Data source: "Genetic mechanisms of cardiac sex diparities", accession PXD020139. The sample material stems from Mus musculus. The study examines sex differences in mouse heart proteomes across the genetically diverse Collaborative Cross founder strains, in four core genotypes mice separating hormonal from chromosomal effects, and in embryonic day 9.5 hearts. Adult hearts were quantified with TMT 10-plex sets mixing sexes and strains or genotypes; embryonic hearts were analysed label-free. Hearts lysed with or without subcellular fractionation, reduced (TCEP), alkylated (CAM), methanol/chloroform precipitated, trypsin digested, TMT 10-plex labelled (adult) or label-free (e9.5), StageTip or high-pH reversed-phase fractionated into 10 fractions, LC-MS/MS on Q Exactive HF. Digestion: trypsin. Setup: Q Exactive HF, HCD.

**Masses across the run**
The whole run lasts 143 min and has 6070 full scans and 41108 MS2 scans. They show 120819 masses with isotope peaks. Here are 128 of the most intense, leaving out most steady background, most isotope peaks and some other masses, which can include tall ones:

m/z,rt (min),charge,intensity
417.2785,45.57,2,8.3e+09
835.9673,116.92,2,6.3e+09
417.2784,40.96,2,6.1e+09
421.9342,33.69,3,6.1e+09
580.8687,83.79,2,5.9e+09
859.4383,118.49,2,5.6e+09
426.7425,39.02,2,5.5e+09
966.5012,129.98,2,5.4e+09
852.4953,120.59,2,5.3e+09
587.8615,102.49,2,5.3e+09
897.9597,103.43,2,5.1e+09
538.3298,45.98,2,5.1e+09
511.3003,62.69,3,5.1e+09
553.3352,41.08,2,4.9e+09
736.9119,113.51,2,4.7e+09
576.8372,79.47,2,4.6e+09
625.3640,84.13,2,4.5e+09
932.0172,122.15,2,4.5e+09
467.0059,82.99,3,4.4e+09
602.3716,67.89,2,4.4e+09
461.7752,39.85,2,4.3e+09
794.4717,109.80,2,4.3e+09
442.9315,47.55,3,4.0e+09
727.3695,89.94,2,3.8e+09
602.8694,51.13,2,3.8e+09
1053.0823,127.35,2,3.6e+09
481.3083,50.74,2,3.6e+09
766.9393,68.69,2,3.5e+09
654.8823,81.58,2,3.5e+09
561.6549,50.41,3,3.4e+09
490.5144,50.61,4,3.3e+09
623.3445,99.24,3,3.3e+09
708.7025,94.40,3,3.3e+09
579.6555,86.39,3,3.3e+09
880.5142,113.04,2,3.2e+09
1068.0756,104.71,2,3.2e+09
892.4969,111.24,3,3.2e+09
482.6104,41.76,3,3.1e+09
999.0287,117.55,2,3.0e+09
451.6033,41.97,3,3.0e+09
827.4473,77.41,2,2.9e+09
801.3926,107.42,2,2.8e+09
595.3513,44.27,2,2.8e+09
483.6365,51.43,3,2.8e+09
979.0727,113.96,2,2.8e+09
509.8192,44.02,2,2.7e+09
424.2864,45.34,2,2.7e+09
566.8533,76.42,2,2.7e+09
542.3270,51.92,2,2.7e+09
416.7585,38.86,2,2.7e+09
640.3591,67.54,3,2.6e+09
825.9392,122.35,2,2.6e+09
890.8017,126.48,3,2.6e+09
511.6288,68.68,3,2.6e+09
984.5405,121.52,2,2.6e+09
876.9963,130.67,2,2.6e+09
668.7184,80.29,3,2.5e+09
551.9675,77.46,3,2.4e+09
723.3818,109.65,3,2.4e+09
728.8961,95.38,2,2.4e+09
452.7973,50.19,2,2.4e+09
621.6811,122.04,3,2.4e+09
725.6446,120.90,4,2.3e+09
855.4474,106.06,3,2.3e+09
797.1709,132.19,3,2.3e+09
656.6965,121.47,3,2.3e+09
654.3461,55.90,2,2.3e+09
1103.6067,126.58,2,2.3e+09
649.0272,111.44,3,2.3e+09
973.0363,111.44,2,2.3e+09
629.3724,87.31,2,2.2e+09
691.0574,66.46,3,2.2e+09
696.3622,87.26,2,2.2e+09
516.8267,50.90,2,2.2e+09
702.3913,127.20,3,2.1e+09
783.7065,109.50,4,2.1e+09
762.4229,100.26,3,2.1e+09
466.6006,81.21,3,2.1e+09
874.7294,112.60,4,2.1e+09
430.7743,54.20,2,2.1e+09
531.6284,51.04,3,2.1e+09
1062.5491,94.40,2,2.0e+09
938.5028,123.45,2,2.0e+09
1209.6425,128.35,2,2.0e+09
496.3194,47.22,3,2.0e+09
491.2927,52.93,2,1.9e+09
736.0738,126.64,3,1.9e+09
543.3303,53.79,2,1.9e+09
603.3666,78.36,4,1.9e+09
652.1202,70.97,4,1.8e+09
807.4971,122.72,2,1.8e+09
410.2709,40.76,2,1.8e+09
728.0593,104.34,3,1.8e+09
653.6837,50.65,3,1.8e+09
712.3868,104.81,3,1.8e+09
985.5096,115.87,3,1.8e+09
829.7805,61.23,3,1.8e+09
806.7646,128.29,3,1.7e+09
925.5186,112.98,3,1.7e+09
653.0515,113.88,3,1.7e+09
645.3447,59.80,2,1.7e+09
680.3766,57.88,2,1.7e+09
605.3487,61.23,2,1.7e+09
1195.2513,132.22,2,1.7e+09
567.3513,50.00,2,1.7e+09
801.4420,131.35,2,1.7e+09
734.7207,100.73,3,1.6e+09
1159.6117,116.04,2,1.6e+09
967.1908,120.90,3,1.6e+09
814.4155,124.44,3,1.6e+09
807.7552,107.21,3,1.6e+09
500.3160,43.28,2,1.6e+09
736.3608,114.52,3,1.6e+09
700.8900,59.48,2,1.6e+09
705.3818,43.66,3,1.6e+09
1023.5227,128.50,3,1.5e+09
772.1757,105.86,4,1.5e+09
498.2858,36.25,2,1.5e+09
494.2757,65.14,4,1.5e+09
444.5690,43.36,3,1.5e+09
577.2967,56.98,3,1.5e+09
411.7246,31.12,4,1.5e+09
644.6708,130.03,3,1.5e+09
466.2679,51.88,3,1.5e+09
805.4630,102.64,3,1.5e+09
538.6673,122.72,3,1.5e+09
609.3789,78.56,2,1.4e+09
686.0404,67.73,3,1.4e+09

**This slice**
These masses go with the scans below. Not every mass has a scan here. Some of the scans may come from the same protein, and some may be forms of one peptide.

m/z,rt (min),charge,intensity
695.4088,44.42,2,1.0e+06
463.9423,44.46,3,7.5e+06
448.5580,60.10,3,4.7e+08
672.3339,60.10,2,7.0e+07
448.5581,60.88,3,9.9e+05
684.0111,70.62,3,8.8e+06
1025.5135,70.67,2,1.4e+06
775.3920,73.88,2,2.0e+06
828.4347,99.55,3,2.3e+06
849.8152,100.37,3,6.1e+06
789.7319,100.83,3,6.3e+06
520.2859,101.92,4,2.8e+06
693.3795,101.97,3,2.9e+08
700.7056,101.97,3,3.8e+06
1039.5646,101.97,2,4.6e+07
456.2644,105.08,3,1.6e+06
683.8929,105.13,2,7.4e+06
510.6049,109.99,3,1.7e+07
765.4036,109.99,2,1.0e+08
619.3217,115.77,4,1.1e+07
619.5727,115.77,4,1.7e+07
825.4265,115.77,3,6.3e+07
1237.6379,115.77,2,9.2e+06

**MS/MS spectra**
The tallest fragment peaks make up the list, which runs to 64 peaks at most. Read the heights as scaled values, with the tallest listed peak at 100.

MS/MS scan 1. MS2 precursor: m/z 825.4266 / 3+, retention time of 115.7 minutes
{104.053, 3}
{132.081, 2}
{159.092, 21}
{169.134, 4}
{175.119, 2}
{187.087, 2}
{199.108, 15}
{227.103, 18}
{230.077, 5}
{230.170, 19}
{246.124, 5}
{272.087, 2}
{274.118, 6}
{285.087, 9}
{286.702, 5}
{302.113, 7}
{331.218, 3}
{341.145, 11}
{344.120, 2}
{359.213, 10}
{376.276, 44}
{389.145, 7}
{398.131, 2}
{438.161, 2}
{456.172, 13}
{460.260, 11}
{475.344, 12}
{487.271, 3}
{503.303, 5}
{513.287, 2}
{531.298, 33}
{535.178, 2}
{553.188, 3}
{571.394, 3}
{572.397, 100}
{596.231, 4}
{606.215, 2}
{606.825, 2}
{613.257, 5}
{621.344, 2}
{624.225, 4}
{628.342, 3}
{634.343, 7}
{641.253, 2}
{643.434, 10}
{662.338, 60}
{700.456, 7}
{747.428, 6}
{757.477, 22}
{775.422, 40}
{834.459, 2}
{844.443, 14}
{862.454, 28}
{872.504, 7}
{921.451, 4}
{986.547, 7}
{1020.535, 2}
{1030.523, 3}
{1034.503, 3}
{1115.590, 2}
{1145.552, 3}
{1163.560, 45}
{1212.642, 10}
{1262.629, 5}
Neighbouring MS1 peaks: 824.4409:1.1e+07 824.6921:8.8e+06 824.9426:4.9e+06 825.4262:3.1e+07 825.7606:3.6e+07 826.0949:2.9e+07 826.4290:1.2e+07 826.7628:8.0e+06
Peptide call: (+229.16)-ETAMLSWDVPENDGGAPVK(+229.16)
Estimated confidence: very high
Protein: Titin (Ttn, A2ASS6)
Marked peaks: 104.053 -> imm(M), 159.092 -> imm(W), 199.108 -> internal PE-CO, 227.103 -> internal PE, 230.077 -> internal ND, 230.170 -> tag ion, 246.124 -> internal SW-CO, 274.118 -> internal SW, 286.702 -> y3^2, 302.113 -> internal WD, 331.218 -> a1, 341.145 -> internal PEN, 344.120 -> internal NDGG, 359.213 -> b1, 376.276 -> y1, 389.145 -> internal SWD, 456.172 -> internal PEND, 460.260 -> b2, 475.344 -> y2, 503.303 -> a3, 513.287 -> b3-H2O, 531.298 -> b3, 572.397 -> y3, 606.825 -> y10^2, 634.343 -> a4, 643.434 -> y4, 662.338 -> b4, 700.456 -> y5, 747.428 -> a5, 757.477 -> y6, 775.422 -> b5, 834.459 -> a6, 844.443 -> b6-H2O, 862.454 -> b6, 872.504 -> y7, 986.547 -> y8, 1030.523 -> b7-H2O, 1115.590 -> y9, 1145.552 -> b8-H2O, 1163.560 -> b8, 1212.642 -> y10, 1262.629 -> b9

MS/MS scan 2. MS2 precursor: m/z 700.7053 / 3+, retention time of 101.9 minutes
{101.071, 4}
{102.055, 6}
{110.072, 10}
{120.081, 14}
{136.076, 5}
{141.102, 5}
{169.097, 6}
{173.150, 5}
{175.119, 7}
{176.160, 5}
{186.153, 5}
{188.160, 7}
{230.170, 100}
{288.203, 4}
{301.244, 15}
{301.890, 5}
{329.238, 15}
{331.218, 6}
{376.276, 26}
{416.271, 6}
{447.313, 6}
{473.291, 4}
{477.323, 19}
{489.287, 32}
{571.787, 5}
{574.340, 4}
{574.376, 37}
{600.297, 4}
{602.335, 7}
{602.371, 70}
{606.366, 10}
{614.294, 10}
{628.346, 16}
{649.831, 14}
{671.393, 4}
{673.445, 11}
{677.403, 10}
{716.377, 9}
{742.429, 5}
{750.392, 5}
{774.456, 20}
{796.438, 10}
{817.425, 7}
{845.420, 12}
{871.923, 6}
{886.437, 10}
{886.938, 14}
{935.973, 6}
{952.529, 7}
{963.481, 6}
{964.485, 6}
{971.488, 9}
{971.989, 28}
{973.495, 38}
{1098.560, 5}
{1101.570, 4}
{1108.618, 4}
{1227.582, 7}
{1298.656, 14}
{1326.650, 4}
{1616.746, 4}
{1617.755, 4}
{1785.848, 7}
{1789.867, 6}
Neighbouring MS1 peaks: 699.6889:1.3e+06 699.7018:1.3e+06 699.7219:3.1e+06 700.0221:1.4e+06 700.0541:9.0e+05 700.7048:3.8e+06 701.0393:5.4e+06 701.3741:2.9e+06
Peptide call: not identified

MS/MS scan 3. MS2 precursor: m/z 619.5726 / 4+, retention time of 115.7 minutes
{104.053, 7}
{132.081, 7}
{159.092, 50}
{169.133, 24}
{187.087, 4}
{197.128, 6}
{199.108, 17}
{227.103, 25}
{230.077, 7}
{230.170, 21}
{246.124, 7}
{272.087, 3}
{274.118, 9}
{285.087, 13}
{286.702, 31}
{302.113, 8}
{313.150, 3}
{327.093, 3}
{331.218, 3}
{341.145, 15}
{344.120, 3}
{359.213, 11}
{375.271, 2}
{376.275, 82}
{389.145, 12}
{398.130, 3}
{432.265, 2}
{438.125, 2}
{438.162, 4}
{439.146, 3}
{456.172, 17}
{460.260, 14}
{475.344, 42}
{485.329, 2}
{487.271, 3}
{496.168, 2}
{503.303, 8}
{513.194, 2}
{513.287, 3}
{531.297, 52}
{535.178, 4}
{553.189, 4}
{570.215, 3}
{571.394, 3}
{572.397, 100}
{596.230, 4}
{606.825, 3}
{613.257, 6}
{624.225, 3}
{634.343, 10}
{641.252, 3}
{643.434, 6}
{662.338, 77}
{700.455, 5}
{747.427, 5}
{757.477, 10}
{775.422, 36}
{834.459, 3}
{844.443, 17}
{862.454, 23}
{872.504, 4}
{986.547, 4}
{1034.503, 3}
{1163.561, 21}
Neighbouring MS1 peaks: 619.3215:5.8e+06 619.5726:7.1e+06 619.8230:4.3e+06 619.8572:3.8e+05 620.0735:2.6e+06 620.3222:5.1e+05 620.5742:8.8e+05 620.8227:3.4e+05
Peptide call: (+229.16)-ETAMLSWDVPENDGGAPVK(+229.16) via the M+1 peak
Estimated confidence: very high
Protein: Titin (Ttn, A2ASS6)
Marked peaks: 104.053 -> imm(M), 159.092 -> imm(W), 169.133 -> internal VP-CO, 197.128 -> internal VP, 199.108 -> internal PE-CO, 227.103 -> internal PE, 230.077 -> internal ND, 230.170 -> tag ion, 246.124 -> internal SW-CO, 274.118 -> internal SW, 286.702 -> y3^2, 302.113 -> internal WD, 331.218 -> a1, 341.145 -> internal PEN, 344.120 -> internal NDGG, 359.213 -> b1, 376.275 -> y1, 389.145 -> internal SWD, 432.265 -> a2, 456.172 -> internal PEND, 460.260 -> b2, 475.344 -> y2, 503.303 -> a3, 513.194 -> internal PENDG, 513.287 -> b3-H2O, 531.297 -> b3, 570.215 -> internal PENDGG, 572.397 -> y3, 606.825 -> y10^2, 634.343 -> a4, 643.434 -> y4, 662.338 -> b4, 700.455 -> y5, 747.427 -> a5, 757.477 -> y6, 775.422 -> b5, 834.459 -> a6, 844.443 -> b6-H2O, 862.454 -> b6, 872.504 -> y7, 986.547 -> y8, 1163.561 -> b8

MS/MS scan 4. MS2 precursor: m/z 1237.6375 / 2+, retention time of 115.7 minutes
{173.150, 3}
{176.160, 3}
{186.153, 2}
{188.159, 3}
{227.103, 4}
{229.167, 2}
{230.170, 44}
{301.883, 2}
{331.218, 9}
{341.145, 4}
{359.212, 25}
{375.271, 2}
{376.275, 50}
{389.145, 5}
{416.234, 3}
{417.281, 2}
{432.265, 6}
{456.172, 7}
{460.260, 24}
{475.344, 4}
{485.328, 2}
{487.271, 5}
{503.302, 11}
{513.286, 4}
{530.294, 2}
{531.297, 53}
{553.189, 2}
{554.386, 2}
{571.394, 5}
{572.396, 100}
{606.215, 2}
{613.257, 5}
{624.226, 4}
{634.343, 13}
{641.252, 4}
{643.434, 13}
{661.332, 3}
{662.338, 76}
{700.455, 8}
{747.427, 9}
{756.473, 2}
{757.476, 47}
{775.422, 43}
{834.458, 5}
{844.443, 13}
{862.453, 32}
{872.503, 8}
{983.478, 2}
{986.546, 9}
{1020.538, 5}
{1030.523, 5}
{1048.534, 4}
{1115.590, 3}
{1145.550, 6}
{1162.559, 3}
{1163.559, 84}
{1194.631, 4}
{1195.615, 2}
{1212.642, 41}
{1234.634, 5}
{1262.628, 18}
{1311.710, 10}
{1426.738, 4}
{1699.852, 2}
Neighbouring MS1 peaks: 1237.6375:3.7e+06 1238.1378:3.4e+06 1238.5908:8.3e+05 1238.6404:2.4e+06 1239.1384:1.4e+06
The same neutral mass as scan 1, at another charge and at about the same time. The peaks in common include scan 1's y3, y4, y5, y6, y7, y8, y9 and y10.
Peptide call: (+229.16)-ETAMLSWDVPENDGGAPVK(+229.16)
Estimated confidence: very high
Protein: Titin (Ttn, A2ASS6)
Marked peaks: 227.103 -> internal PE, 230.170 -> tag ion, 331.218 -> a1, 341.145 -> internal PEN, 359.212 -> b1, 376.275 -> y1, 389.145 -> internal SWD, 432.265 -> a2, 456.172 -> internal PEND, 460.260 -> b2, 475.344 -> y2, 503.302 -> a3, 513.286 -> b3-H2O, 531.297 -> b3, 554.386 -> y3-H2O, 572.396 -> y3, 634.343 -> a4, 643.434 -> y4, 662.338 -> b4, 700.455 -> y5, 747.427 -> a5, 757.476 -> y6, 775.422 -> b5, 834.458 -> a6, 844.443 -> b6-H2O, 862.453 -> b6, 872.503 -> y7, 986.546 -> y8, 1020.538 -> a7, 1030.523 -> b7-H2O, 1048.534 -> b7, 1115.590 -> y9, 1145.550 -> b8-H2O, 1163.559 -> b8, 1194.631 -> y10-H2O, 1195.615 -> y10-NH3, 1212.642 -> y10, 1234.634 -> a9, 1262.628 -> b9, 1311.710 -> y11, 1426.738 -> y12, 1699.852 -> y14

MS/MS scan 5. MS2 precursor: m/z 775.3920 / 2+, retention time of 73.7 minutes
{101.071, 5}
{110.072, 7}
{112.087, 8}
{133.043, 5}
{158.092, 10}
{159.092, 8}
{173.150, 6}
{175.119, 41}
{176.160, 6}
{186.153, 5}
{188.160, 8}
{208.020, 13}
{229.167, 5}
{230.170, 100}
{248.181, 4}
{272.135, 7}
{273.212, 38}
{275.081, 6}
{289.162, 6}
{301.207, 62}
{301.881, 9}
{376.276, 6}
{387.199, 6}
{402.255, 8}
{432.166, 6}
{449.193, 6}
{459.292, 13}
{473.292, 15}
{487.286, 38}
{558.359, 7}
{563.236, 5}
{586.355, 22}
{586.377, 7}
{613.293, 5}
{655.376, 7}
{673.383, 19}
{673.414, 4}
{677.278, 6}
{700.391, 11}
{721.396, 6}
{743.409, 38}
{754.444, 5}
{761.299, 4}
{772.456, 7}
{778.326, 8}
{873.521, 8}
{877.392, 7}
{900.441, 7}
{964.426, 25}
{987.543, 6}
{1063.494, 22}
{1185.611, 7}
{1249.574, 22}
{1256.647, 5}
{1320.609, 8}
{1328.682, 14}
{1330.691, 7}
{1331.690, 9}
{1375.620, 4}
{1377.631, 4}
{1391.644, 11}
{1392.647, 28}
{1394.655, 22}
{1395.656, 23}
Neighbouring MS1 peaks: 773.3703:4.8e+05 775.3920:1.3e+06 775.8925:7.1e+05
Peptide call: (+229.16)-AWVSVTNNC(+57.02)NR
Estimated confidence: very high
Protein: Titin (Ttn, A2ASS6)
Marked peaks: 112.087 -> imm(R-NH3), 133.043 -> imm(C(cam)), 158.092 -> y1-NH3, 159.092 -> imm(W), 175.119 -> y1, 230.170 -> tag ion, 272.135 -> y2-NH3, 273.212 -> a1, 275.081 -> internal NC(+57.02), 289.162 -> y2, 301.207 -> b1, 432.166 -> y3-NH3, 449.193 -> y3, 459.292 -> a2, 487.286 -> b2, 558.359 -> a3, 563.236 -> y4, 586.355 -> b3, 655.376 -> b4-H2O, 673.383 -> b4, 677.278 -> y5, 754.444 -> b5-H2O, 761.299 -> y6-NH3, 772.456 -> b5, 778.326 -> y6, 877.392 -> y7, 964.426 -> y8, 987.543 -> b7, 1063.494 -> y9, 1249.574 -> y10

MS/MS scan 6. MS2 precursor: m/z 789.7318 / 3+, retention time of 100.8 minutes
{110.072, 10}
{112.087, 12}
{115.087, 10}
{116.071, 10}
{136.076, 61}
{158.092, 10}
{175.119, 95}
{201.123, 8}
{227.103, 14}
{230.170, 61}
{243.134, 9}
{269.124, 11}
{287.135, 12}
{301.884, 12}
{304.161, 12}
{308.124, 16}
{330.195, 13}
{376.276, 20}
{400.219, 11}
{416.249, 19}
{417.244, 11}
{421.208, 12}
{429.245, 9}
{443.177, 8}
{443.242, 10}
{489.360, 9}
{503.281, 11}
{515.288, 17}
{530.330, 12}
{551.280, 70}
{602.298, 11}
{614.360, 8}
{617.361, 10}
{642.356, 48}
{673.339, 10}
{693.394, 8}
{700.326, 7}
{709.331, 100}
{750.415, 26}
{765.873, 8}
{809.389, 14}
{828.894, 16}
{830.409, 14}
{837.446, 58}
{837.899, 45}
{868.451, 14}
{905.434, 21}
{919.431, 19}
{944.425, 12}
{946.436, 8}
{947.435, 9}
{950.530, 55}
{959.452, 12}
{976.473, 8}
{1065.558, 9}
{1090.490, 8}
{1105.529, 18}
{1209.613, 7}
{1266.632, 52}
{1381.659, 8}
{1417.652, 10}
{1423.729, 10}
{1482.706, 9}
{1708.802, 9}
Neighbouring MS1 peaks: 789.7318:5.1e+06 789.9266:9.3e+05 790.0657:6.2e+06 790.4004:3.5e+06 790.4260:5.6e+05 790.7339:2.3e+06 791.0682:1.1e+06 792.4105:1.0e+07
Peptide call: (+229.16)-WSRPETDGGSDISGYIIER
Estimated confidence: very high
Protein: Titin (Ttn, A2ASS6)
Marked peaks: 112.087 -> imm(R-NH3), 136.076 -> imm(Y), 158.092 -> y1-NH3, 175.119 -> y1, 201.123 -> internal IS, 227.103 -> internal PE, 230.170 -> tag ion, 243.134 -> internal IE, 287.135 -> y2-NH3, 304.161 -> y2, 308.124 -> internal SGY, 330.195 -> b3^2, 400.219 -> y3-NH3, 416.249 -> b1, 417.244 -> y3, 421.208 -> internal ISGY, 443.177 -> internal PETD, 443.242 -> b5^2, 503.281 -> b2, 530.330 -> y4, 551.280 -> b7^2, 642.356 -> b3-NH3, 693.394 -> y5, 700.326 -> b11-H2O^2, 709.331 -> b11^2, 750.415 -> y6, 765.873 -> b12^2, 809.389 -> b13^2, 828.894 -> b14-H2O^2, 837.446 -> y7, 837.899 -> b14^2, 868.451 -> b5-NH3, 919.431 -> b15^2, 950.530 -> y8, 976.473 -> y18^2, 1065.558 -> y9, 1209.613 -> y11, 1266.632 -> y12, 1381.659 -> y13, 1417.652 -> b11, 1482.706 -> y14, 1708.802 -> y16

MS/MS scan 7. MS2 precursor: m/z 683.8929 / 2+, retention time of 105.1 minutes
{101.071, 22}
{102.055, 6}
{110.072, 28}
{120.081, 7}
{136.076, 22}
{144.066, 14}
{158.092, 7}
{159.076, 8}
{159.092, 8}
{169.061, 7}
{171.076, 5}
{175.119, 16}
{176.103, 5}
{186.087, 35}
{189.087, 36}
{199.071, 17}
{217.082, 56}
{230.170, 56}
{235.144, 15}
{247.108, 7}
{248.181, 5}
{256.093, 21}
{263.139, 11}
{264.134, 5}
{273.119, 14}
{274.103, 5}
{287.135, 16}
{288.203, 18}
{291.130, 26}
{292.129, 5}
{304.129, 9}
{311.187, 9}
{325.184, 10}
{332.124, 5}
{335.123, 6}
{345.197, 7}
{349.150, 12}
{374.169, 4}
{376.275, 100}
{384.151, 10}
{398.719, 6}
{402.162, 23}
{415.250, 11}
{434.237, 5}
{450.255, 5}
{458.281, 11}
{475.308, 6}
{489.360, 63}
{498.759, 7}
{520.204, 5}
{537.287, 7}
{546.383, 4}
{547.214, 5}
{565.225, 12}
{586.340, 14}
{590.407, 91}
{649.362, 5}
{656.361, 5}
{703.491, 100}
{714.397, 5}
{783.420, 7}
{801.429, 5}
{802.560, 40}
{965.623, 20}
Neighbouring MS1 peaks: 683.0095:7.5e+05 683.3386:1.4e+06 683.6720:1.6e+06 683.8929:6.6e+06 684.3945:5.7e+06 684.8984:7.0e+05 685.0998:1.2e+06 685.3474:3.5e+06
Peptide call: DTGQYVLTLK(+229.16)
Estimated confidence: very high
Protein: Titin (Ttn, A2ASS6)
Marked peaks: 101.071 -> imm(Q), 136.076 -> imm(Y), 158.092 -> internal GQ-CO, 159.076 -> internal TG, 186.087 -> internal GQ, 189.087 -> a2, 199.071 -> b2-H2O, 217.082 -> b2, 230.170 -> tag ion, 235.144 -> internal YV-CO, 256.093 -> b3-H2O, 263.139 -> internal YV, 264.134 -> internal QY-CO, 274.103 -> b3, 287.135 -> internal TGQ, 292.129 -> internal QY, 349.150 -> internal GQY, 374.169 -> a4, 376.275 -> y1, 384.151 -> b4-H2O, 402.162 -> b4, 489.360 -> y2, 547.214 -> b5-H2O, 565.225 -> b5, 590.407 -> y3, 703.491 -> y4, 802.560 -> y5, 965.623 -> y6

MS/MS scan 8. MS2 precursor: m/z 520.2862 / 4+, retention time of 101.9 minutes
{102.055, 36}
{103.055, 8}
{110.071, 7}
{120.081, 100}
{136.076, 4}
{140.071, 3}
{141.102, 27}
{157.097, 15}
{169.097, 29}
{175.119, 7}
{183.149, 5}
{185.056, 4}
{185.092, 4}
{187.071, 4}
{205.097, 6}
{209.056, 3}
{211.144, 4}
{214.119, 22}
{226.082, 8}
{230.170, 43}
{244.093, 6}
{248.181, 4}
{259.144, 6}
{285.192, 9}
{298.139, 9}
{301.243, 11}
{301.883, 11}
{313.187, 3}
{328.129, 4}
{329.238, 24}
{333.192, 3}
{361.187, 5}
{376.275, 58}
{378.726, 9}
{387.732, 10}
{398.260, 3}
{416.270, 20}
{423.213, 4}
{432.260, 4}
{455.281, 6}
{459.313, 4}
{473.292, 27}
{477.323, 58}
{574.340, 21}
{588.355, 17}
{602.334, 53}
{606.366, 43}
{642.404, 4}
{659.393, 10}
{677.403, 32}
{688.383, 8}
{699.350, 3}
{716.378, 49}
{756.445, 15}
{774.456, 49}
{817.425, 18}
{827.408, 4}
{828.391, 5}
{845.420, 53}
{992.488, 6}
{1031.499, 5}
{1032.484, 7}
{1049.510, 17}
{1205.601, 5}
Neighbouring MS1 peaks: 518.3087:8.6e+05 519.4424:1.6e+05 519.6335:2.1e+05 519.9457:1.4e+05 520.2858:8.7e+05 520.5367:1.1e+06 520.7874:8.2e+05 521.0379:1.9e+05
Peptide call: (+229.16)-VSGENEFGVGVPAETK(+229.16)
Estimated confidence: very high
Protein: Titin (Ttn, A2ASS6)
Marked peaks: 102.055 -> imm(E), 120.081 -> imm(F), 141.102 -> internal PA-CO, 157.097 -> internal GV, 169.097 -> internal PA, 187.071 -> internal GE, 205.097 -> internal FG, 214.119 -> internal GVG, 226.082 -> internal EN-H2O, 230.170 -> tag ion, 244.093 -> internal EN, 298.139 -> internal PAE, 301.243 -> a1, 313.187 -> internal GVGV, 329.238 -> b1, 361.187 -> internal FGVG, 376.275 -> y1, 378.726 -> y5-H2O^2, 387.732 -> y5^2, 398.260 -> b2-H2O, 416.270 -> b2, 455.281 -> b3-H2O, 459.313 -> y2-H2O, 473.292 -> b3, 477.323 -> y2, 574.340 -> a4, 588.355 -> y3-H2O, 602.334 -> b4, 606.366 -> y3, 659.393 -> y4-H2O, 677.403 -> y4, 688.383 -> a5, 699.350 -> b5-NH3, 716.378 -> b5, 756.445 -> y5-H2O, 774.456 -> y5, 817.425 -> a6, 827.408 -> b6-H2O, 828.391 -> b6-NH3, 845.420 -> b6, 992.488 -> b7, 1031.499 -> b8-H2O, 1032.484 -> b8-NH3, 1049.510 -> b8, 1205.601 -> b10

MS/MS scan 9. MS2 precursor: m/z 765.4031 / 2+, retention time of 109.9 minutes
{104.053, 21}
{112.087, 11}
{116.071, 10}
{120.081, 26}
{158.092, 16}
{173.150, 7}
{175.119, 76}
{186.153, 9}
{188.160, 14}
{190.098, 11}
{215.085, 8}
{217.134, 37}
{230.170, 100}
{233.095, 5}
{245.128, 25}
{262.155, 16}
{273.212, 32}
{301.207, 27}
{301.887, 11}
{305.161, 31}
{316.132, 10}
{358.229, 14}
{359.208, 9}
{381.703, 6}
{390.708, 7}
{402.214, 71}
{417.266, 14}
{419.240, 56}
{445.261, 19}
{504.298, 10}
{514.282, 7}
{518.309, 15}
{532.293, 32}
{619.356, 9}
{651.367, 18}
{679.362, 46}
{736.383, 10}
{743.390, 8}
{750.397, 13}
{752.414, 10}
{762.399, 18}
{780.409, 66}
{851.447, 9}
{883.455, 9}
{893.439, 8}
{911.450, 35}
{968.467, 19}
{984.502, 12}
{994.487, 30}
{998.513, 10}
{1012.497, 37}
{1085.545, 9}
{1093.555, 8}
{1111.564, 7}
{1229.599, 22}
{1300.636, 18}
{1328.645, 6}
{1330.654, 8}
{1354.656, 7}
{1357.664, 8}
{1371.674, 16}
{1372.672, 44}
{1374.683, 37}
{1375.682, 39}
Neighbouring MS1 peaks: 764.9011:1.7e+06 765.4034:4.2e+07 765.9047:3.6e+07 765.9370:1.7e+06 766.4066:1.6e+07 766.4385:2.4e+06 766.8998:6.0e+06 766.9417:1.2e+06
Peptide call: (+229.16)-AGSSFTMTVPFR
Estimated confidence: very high
Protein: Titin (Ttn, A2ASS6)
Marked peaks: 104.053 -> imm(M), 112.087 -> imm(R-NH3), 120.081 -> imm(F), 158.092 -> y1-NH3, 175.119 -> y1, 215.085 -> internal TM-H2O, 217.134 -> internal PF-CO, 230.170 -> tag ion, 233.095 -> internal TM, 245.128 -> internal PF, 273.212 -> a1, 301.207 -> b1, 305.161 -> y2-NH3, 358.229 -> b2, 402.214 -> y3-NH3, 417.266 -> a3, 419.240 -> y3, 445.261 -> b3, 504.298 -> a4, 514.282 -> b4-H2O, 518.309 -> y4, 532.293 -> b4, 619.356 -> y5, 651.367 -> a5, 679.362 -> b5, 750.397 -> y6, 752.414 -> a6, 762.399 -> b6-H2O, 780.409 -> b6, 851.447 -> y7, 883.455 -> a7, 893.439 -> b7-H2O, 911.450 -> b7, 984.502 -> a8, 994.487 -> b8-H2O, 998.513 -> y8, 1012.497 -> b8, 1085.545 -> y9, 1093.555 -> b9-H2O, 1111.564 -> b9, 1229.599 -> y11

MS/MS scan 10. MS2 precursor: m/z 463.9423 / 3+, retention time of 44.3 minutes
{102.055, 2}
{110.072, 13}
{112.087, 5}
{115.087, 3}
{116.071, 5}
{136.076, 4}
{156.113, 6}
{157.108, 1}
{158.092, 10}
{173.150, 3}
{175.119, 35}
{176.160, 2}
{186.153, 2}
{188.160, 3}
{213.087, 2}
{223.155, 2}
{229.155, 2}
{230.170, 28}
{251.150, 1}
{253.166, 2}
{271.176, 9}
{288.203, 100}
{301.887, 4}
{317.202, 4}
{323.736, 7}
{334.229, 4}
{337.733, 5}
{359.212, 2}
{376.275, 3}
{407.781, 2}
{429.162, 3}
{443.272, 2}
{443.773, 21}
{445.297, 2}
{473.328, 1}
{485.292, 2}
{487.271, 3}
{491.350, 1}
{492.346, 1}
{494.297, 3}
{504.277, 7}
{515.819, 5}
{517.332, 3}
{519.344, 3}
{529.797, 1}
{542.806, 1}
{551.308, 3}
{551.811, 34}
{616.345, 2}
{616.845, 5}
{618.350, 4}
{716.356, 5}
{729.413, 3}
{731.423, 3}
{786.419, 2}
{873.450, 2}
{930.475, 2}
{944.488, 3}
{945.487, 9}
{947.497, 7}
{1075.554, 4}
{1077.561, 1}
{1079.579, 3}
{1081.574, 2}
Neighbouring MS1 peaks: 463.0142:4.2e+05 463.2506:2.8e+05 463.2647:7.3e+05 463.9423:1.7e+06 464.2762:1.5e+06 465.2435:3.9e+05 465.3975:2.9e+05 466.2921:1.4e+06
Peptide call: (+229.16)-SK(+229.16)PDTDLR
Estimated confidence: very high
Protein: Titin (Ttn, A2ASS6)
Marked peaks: 112.087 -> imm(R-NH3), 157.108 -> y1-H2O, 158.092 -> y1-NH3, 175.119 -> y1, 213.087 -> internal PD, 230.170 -> tag ion, 271.176 -> y2-NH3, 288.203 -> y2, 317.202 -> b1, 337.733 -> b2^2, 429.162 -> internal PDTD, 443.773 -> b4^2, 485.292 -> b5-H2O^2, 494.297 -> b5^2, 504.277 -> y4, 542.806 -> b6-H2O^2, 551.811 -> b6^2, 716.356 -> y6

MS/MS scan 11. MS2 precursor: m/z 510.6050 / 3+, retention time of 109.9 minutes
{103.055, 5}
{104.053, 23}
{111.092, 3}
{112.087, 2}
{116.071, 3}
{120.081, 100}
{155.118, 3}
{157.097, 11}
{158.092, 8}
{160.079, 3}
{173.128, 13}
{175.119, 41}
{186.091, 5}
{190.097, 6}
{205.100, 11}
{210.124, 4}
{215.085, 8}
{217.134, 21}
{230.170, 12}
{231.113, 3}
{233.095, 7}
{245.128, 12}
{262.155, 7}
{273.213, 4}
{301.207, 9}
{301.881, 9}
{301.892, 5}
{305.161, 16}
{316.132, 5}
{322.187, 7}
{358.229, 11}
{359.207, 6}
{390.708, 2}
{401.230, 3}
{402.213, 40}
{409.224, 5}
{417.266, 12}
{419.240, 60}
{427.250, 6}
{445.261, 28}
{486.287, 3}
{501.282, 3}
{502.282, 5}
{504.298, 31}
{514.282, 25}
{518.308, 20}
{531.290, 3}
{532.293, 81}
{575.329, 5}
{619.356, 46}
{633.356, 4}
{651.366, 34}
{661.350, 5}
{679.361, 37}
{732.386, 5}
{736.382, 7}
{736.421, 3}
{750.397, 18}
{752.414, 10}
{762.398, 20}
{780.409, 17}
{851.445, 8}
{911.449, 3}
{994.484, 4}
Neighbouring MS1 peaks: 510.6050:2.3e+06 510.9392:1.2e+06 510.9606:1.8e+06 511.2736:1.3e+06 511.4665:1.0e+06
The same neutral mass as scan 9, in a different charge state and at about the same time. Recurring here: that scan's b6, b7, y1, y3, y4, y5, y6 and y7.
Peptide call: (+229.16)-AGSSFTMTVPFR
Estimated confidence: very high
Protein: Titin (Ttn, A2ASS6)
Marked peaks: 104.053 -> imm(M), 112.087 -> imm(R-NH3), 120.081 -> imm(F), 158.092 -> y1-NH3, 175.119 -> y1, 205.100 -> internal TM-CO, 210.124 -> y3^2, 215.085 -> internal TM-H2O, 217.134 -> internal PF-CO, 230.170 -> tag ion, 233.095 -> internal TM, 245.128 -> internal PF, 273.213 -> a1, 301.207 -> b1, 305.161 -> y2-NH3, 322.187 -> y2, 358.229 -> b2, 401.230 -> y3-H2O, 402.213 -> y3-NH3, 417.266 -> a3, 419.240 -> y3, 427.250 -> b3-H2O, 445.261 -> b3, 501.282 -> y4-NH3, 504.298 -> a4, 514.282 -> b4-H2O, 518.308 -> y4, 532.293 -> b4, 619.356 -> y5, 651.366 -> a5, 661.350 -> b5-H2O, 679.361 -> b5, 732.386 -> y6-H2O, 750.397 -> y6, 752.414 -> a6, 762.398 -> b6-H2O, 780.409 -> b6, 851.445 -> y7, 911.449 -> b7, 994.484 -> b8-H2O

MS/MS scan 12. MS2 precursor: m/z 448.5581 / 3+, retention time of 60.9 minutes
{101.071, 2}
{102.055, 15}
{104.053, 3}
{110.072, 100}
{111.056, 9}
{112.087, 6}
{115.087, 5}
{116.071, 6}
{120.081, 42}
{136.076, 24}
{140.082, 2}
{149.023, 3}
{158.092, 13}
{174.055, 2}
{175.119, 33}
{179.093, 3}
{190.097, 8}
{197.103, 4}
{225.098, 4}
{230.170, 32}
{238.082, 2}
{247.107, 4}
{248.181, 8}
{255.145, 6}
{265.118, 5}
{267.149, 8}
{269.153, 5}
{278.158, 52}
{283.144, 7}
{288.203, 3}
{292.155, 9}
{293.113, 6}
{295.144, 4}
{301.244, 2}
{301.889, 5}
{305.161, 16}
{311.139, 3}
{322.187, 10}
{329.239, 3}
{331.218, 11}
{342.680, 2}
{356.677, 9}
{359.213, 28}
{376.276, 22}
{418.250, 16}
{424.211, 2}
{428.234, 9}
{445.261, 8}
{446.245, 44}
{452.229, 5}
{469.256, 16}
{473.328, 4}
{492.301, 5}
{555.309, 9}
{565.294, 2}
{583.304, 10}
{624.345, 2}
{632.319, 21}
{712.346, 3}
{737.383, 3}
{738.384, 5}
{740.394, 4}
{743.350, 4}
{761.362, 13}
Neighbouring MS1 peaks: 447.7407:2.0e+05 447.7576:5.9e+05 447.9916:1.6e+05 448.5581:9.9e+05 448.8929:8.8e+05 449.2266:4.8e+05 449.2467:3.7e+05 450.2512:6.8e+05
Peptide call: (+229.16)-ESHEYFFR
Estimated confidence: very high
Protein: Titin (Ttn, A2ASS6)
Marked peaks: 102.055 -> imm(E), 110.072 -> imm(H), 112.087 -> imm(R-NH3), 120.081 -> imm(F), 136.076 -> imm(Y), 158.092 -> y1-NH3, 175.119 -> y1, 197.103 -> internal SH-CO, 225.098 -> internal SH, 230.170 -> tag ion, 265.118 -> internal EY-CO, 267.149 -> internal FF-CO, 283.144 -> internal YF-CO, 292.155 -> b3^2, 293.113 -> internal EY, 295.144 -> internal FF, 305.161 -> y2-NH3, 311.139 -> internal YF, 322.187 -> y2, 331.218 -> a1, 356.677 -> b4^2, 359.213 -> b1, 418.250 -> a2, 428.234 -> b2-H2O, 446.245 -> b2, 452.229 -> y3-NH3, 469.256 -> y3, 555.309 -> a3, 565.294 -> b3-H2O, 583.304 -> b3, 632.319 -> y4, 712.346 -> b4, 743.350 -> y5-H2O, 761.362 -> y5

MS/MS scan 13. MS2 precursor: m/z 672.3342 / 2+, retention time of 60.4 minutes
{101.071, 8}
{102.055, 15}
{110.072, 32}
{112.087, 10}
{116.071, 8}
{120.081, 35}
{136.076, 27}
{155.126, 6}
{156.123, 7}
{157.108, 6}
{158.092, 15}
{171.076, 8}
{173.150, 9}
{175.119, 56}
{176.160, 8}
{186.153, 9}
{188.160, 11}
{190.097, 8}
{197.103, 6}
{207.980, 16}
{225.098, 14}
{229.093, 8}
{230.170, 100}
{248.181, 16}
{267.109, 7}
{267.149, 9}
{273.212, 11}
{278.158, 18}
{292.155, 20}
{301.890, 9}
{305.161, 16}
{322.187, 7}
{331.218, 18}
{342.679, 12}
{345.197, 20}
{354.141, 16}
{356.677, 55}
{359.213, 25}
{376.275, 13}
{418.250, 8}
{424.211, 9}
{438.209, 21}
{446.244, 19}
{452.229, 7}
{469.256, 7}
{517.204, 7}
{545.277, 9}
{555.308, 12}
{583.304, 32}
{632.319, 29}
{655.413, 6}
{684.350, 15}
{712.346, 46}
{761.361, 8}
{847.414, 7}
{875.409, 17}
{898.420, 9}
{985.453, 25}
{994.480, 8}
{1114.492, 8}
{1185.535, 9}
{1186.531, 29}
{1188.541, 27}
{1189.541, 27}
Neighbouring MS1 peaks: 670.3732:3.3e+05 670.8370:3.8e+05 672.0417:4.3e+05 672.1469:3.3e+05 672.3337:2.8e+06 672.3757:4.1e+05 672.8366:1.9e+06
The same neutral mass as scan 12, in a different charge state. Recurring here: that scan's b3, b4, b4^2, y1, y2, y3, y4 and y5.
Peptide call: (+229.16)-ESHEYFFR
Estimated confidence: very high
Protein: Titin (Ttn, A2ASS6)
Marked peaks: 102.055 -> imm(E), 110.072 -> imm(H), 112.087 -> imm(R-NH3), 120.081 -> imm(F), 136.076 -> imm(Y), 157.108 -> y1-H2O, 158.092 -> y1-NH3, 175.119 -> y1, 197.103 -> internal SH-CO, 225.098 -> internal SH, 230.170 -> tag ion, 267.109 -> internal HE, 305.161 -> y2-NH3, 322.187 -> y2, 331.218 -> a1, 354.141 -> internal SHE, 356.677 -> b4^2, 359.213 -> b1, 418.250 -> a2, 438.209 -> b5^2, 446.244 -> b2, 452.229 -> y3-NH3, 469.256 -> y3, 517.204 -> internal SHEY, 555.308 -> a3, 583.304 -> b3, 632.319 -> y4, 684.350 -> a4, 712.346 -> b4, 761.361 -> y5, 847.414 -> a5, 875.409 -> b5, 898.420 -> y6, 985.453 -> y7

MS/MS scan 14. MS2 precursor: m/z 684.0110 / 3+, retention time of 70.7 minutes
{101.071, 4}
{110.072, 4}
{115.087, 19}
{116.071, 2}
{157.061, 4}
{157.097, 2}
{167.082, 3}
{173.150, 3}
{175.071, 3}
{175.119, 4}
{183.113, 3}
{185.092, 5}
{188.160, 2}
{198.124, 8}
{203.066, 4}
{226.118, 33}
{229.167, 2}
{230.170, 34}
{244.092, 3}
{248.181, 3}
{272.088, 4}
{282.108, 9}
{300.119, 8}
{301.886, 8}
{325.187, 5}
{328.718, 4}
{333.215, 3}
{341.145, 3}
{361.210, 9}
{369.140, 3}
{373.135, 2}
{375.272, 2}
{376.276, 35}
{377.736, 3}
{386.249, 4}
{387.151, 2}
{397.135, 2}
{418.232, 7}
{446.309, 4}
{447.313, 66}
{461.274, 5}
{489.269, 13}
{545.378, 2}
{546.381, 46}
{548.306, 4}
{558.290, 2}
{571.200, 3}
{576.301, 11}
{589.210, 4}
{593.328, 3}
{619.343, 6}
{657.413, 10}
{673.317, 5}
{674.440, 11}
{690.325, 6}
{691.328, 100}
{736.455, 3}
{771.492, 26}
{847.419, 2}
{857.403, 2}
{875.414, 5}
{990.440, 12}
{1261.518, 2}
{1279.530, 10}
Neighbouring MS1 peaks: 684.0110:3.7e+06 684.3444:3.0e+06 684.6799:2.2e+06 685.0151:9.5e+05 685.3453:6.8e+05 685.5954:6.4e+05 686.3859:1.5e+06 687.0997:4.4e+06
Peptide call: (+229.16)-MGASDPSDSSDPQVAK(+229.16)
Estimated confidence: very high
Protein: Titin (Ttn, A2ASS6)
Marked peaks: 101.071 -> imm(Q), 157.061 -> internal SS-H2O, 157.097 -> internal PS-CO, 167.082 -> internal PS-H2O, 175.071 -> internal SS, 185.092 -> internal PS, 198.124 -> internal PQ-CO, 203.066 -> internal SD, 226.118 -> internal PQ, 230.170 -> tag ion, 282.108 -> internal SDP-H2O, 300.119 -> internal SDP, 325.187 -> internal PQV, 333.215 -> a1, 341.145 -> internal DPQ, 361.210 -> b1, 376.276 -> y1, 377.736 -> y5-NH3^2, 386.249 -> y5^2, 387.151 -> internal SDPS, 418.232 -> b2, 447.313 -> y2, 461.274 -> a3, 489.269 -> b3, 546.381 -> y3, 548.306 -> a4, 558.290 -> b4-H2O, 576.301 -> b4, 589.210 -> internal PSDSSD, 657.413 -> y4-NH3, 673.317 -> b5-H2O, 674.440 -> y4, 691.328 -> b5, 771.492 -> y5, 847.419 -> a7, 857.403 -> b7-H2O, 875.414 -> b7, 990.440 -> b8, 1261.518 -> b11-H2O, 1279.530 -> b11

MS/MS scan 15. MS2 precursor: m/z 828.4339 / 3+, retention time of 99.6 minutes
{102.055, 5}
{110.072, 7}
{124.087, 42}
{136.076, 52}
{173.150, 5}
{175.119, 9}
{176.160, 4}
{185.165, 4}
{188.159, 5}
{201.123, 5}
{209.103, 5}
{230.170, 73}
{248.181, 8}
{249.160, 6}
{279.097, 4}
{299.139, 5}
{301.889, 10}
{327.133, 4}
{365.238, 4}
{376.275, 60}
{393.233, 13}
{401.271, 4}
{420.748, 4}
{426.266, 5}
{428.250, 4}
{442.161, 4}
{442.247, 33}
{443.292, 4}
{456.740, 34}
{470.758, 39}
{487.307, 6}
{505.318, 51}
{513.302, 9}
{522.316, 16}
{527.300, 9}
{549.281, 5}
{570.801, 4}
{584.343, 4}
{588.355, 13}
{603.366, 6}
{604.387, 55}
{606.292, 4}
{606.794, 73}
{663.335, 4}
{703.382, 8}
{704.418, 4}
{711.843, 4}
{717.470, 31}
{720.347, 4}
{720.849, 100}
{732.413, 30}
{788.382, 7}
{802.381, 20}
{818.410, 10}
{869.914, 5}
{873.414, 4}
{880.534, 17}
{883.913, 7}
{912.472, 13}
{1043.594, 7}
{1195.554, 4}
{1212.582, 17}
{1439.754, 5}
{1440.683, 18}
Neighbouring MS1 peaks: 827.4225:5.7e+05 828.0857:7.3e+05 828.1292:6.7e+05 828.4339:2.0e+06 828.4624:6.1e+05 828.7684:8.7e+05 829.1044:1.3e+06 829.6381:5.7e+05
Peptide call: (+229.16)-GRPQEDGGADIDYYIVEK(+229.16)
Estimated confidence: very high
Protein: Titin (Ttn, A2ASS6)
Marked peaks: 102.055 -> imm(E), 136.076 -> imm(Y), 230.170 -> tag ion, 279.097 -> internal DY, 299.139 -> internal YY-CO, 327.133 -> internal YY, 376.275 -> y1, 426.266 -> b2-NH3, 442.161 -> internal DYY, 443.292 -> b2, 456.740 -> b6^2, 487.307 -> y2-H2O, 505.318 -> y2, 549.281 -> b9^2, 604.387 -> y3, 606.794 -> b10^2, 663.335 -> b11^2, 711.843 -> b12-H2O^2, 717.470 -> y4, 720.849 -> b12^2, 802.381 -> b13^2, 880.534 -> y5, 883.913 -> b14^2, 912.472 -> b6, 1043.594 -> y6, 1195.554 -> b10-NH3, 1212.582 -> b10, 1439.754 -> y10-H2O, 1440.683 -> b12

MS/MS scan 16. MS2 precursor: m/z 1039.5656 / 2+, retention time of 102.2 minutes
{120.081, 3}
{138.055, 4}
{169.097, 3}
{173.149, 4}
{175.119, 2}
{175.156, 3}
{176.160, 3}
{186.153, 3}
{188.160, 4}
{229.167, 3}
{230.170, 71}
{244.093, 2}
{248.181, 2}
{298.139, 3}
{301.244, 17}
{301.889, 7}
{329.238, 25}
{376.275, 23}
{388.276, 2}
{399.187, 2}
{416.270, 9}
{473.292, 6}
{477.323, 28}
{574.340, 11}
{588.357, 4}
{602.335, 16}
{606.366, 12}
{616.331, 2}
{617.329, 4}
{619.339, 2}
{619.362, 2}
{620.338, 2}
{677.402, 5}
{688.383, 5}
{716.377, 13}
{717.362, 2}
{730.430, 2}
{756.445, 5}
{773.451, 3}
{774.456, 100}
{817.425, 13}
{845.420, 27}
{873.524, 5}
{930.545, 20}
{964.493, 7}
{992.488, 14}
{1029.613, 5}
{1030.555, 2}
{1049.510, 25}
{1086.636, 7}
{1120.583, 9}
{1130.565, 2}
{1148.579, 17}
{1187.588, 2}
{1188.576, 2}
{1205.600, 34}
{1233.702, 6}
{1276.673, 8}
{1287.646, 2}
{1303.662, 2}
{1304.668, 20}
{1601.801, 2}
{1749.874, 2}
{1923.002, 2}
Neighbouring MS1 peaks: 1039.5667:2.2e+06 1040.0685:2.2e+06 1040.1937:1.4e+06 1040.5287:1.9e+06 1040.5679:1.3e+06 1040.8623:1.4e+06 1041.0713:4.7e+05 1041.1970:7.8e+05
Same neutral mass as scan 8, at another charge and at about the same time. Recurring here: that scan's b7, b8, b10, y1, y2, y3, y4 and y5.
Peptide call: (+229.16)-VSGENEFGVGVPAETK(+229.16)
Estimated confidence: very high
Protein: Titin (Ttn, A2ASS6)
Marked peaks: 120.081 -> imm(F), 169.097 -> internal PA, 230.170 -> tag ion, 244.093 -> internal EN, 298.139 -> internal PAE, 301.244 -> a1, 329.238 -> b1, 376.275 -> y1, 388.276 -> a2, 399.187 -> internal PAET, 416.270 -> b2, 473.292 -> b3, 477.323 -> y2, 574.340 -> a4, 588.357 -> y3-H2O, 602.335 -> b4, 606.366 -> y3, 677.402 -> y4, 688.383 -> a5, 716.377 -> b5, 756.445 -> y5-H2O, 774.456 -> y5, 817.425 -> a6, 845.420 -> b6, 873.524 -> y6, 930.545 -> y7, 964.493 -> a7, 992.488 -> b7, 1029.613 -> y8, 1030.555 -> p-H2O^2, 1049.510 -> b8, 1086.636 -> y9, 1120.583 -> a9, 1130.565 -> b9-H2O, 1148.579 -> b9, 1187.588 -> b10-H2O, 1188.576 -> b10-NH3, 1205.600 -> b10, 1233.702 -> y10, 1276.673 -> a11, 1287.646 -> b11-NH3, 1304.668 -> b11, 1601.801 -> b14, 1749.874 -> y15

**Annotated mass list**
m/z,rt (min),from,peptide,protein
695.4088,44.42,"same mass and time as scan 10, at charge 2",(+229.16)-SK(+229.16)PDTDLR,Ttn
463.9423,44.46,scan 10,(+229.16)-SK(+229.16)PDTDLR,Ttn
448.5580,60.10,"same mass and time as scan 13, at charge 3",(+229.16)-ESHEYFFR,Ttn
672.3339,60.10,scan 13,(+229.16)-ESHEYFFR,Ttn
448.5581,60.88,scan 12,(+229.16)-ESHEYFFR,Ttn
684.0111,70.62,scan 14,(+229.16)-MGASDPSDSSDPQVAK(+229.16),Ttn
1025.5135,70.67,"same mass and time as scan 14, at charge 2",(+229.16)-MGASDPSDSSDPQVAK(+229.16),Ttn
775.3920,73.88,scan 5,(+229.16)-AWVSVTNNC(+57.02)NR,Ttn
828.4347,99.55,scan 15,(+229.16)-GRPQEDGGADIDYYIVEK(+229.16),Ttn
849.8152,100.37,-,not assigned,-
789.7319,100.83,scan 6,(+229.16)-WSRPETDGGSDISGYIIER,Ttn
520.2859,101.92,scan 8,(+229.16)-VSGENEFGVGVPAETK(+229.16),Ttn
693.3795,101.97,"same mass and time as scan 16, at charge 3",(+229.16)-VSGENEFGVGVPAETK(+229.16),Ttn
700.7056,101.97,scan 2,not assigned,-
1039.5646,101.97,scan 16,(+229.16)-VSGENEFGVGVPAETK(+229.16),Ttn
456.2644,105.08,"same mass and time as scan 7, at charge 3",DTGQYVLTLK(+229.16),Ttn
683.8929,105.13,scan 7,DTGQYVLTLK(+229.16),Ttn
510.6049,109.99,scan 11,(+229.16)-AGSSFTMTVPFR,Ttn
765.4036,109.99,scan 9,(+229.16)-AGSSFTMTVPFR,Ttn
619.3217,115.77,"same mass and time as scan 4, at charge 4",(+229.16)-ETAMLSWDVPENDGGAPVK(+229.16),Ttn
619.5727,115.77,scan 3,(+229.16)-ETAMLSWDVPENDGGAPVK(+229.16) via the M+1 peak,Ttn
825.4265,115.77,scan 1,(+229.16)-ETAMLSWDVPENDGGAPVK(+229.16),Ttn
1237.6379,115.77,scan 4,(+229.16)-ETAMLSWDVPENDGGAPVK(+229.16),Ttn

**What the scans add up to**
- Scans 1, 3, 4, 5, 6, 7, 8, 9, 10, 11, 12, 13, 14, 15 and 16: 10 peptides of Titin (Ttn, A2ASS6). These scans cover residues 27645-27654, 27694-27711, 27792-27810, 27952-27967, 27989-28000, 28010-28017, 28081-28099, 28112-28122, 28140-28155 and 28228-28235 of its 35213 residues.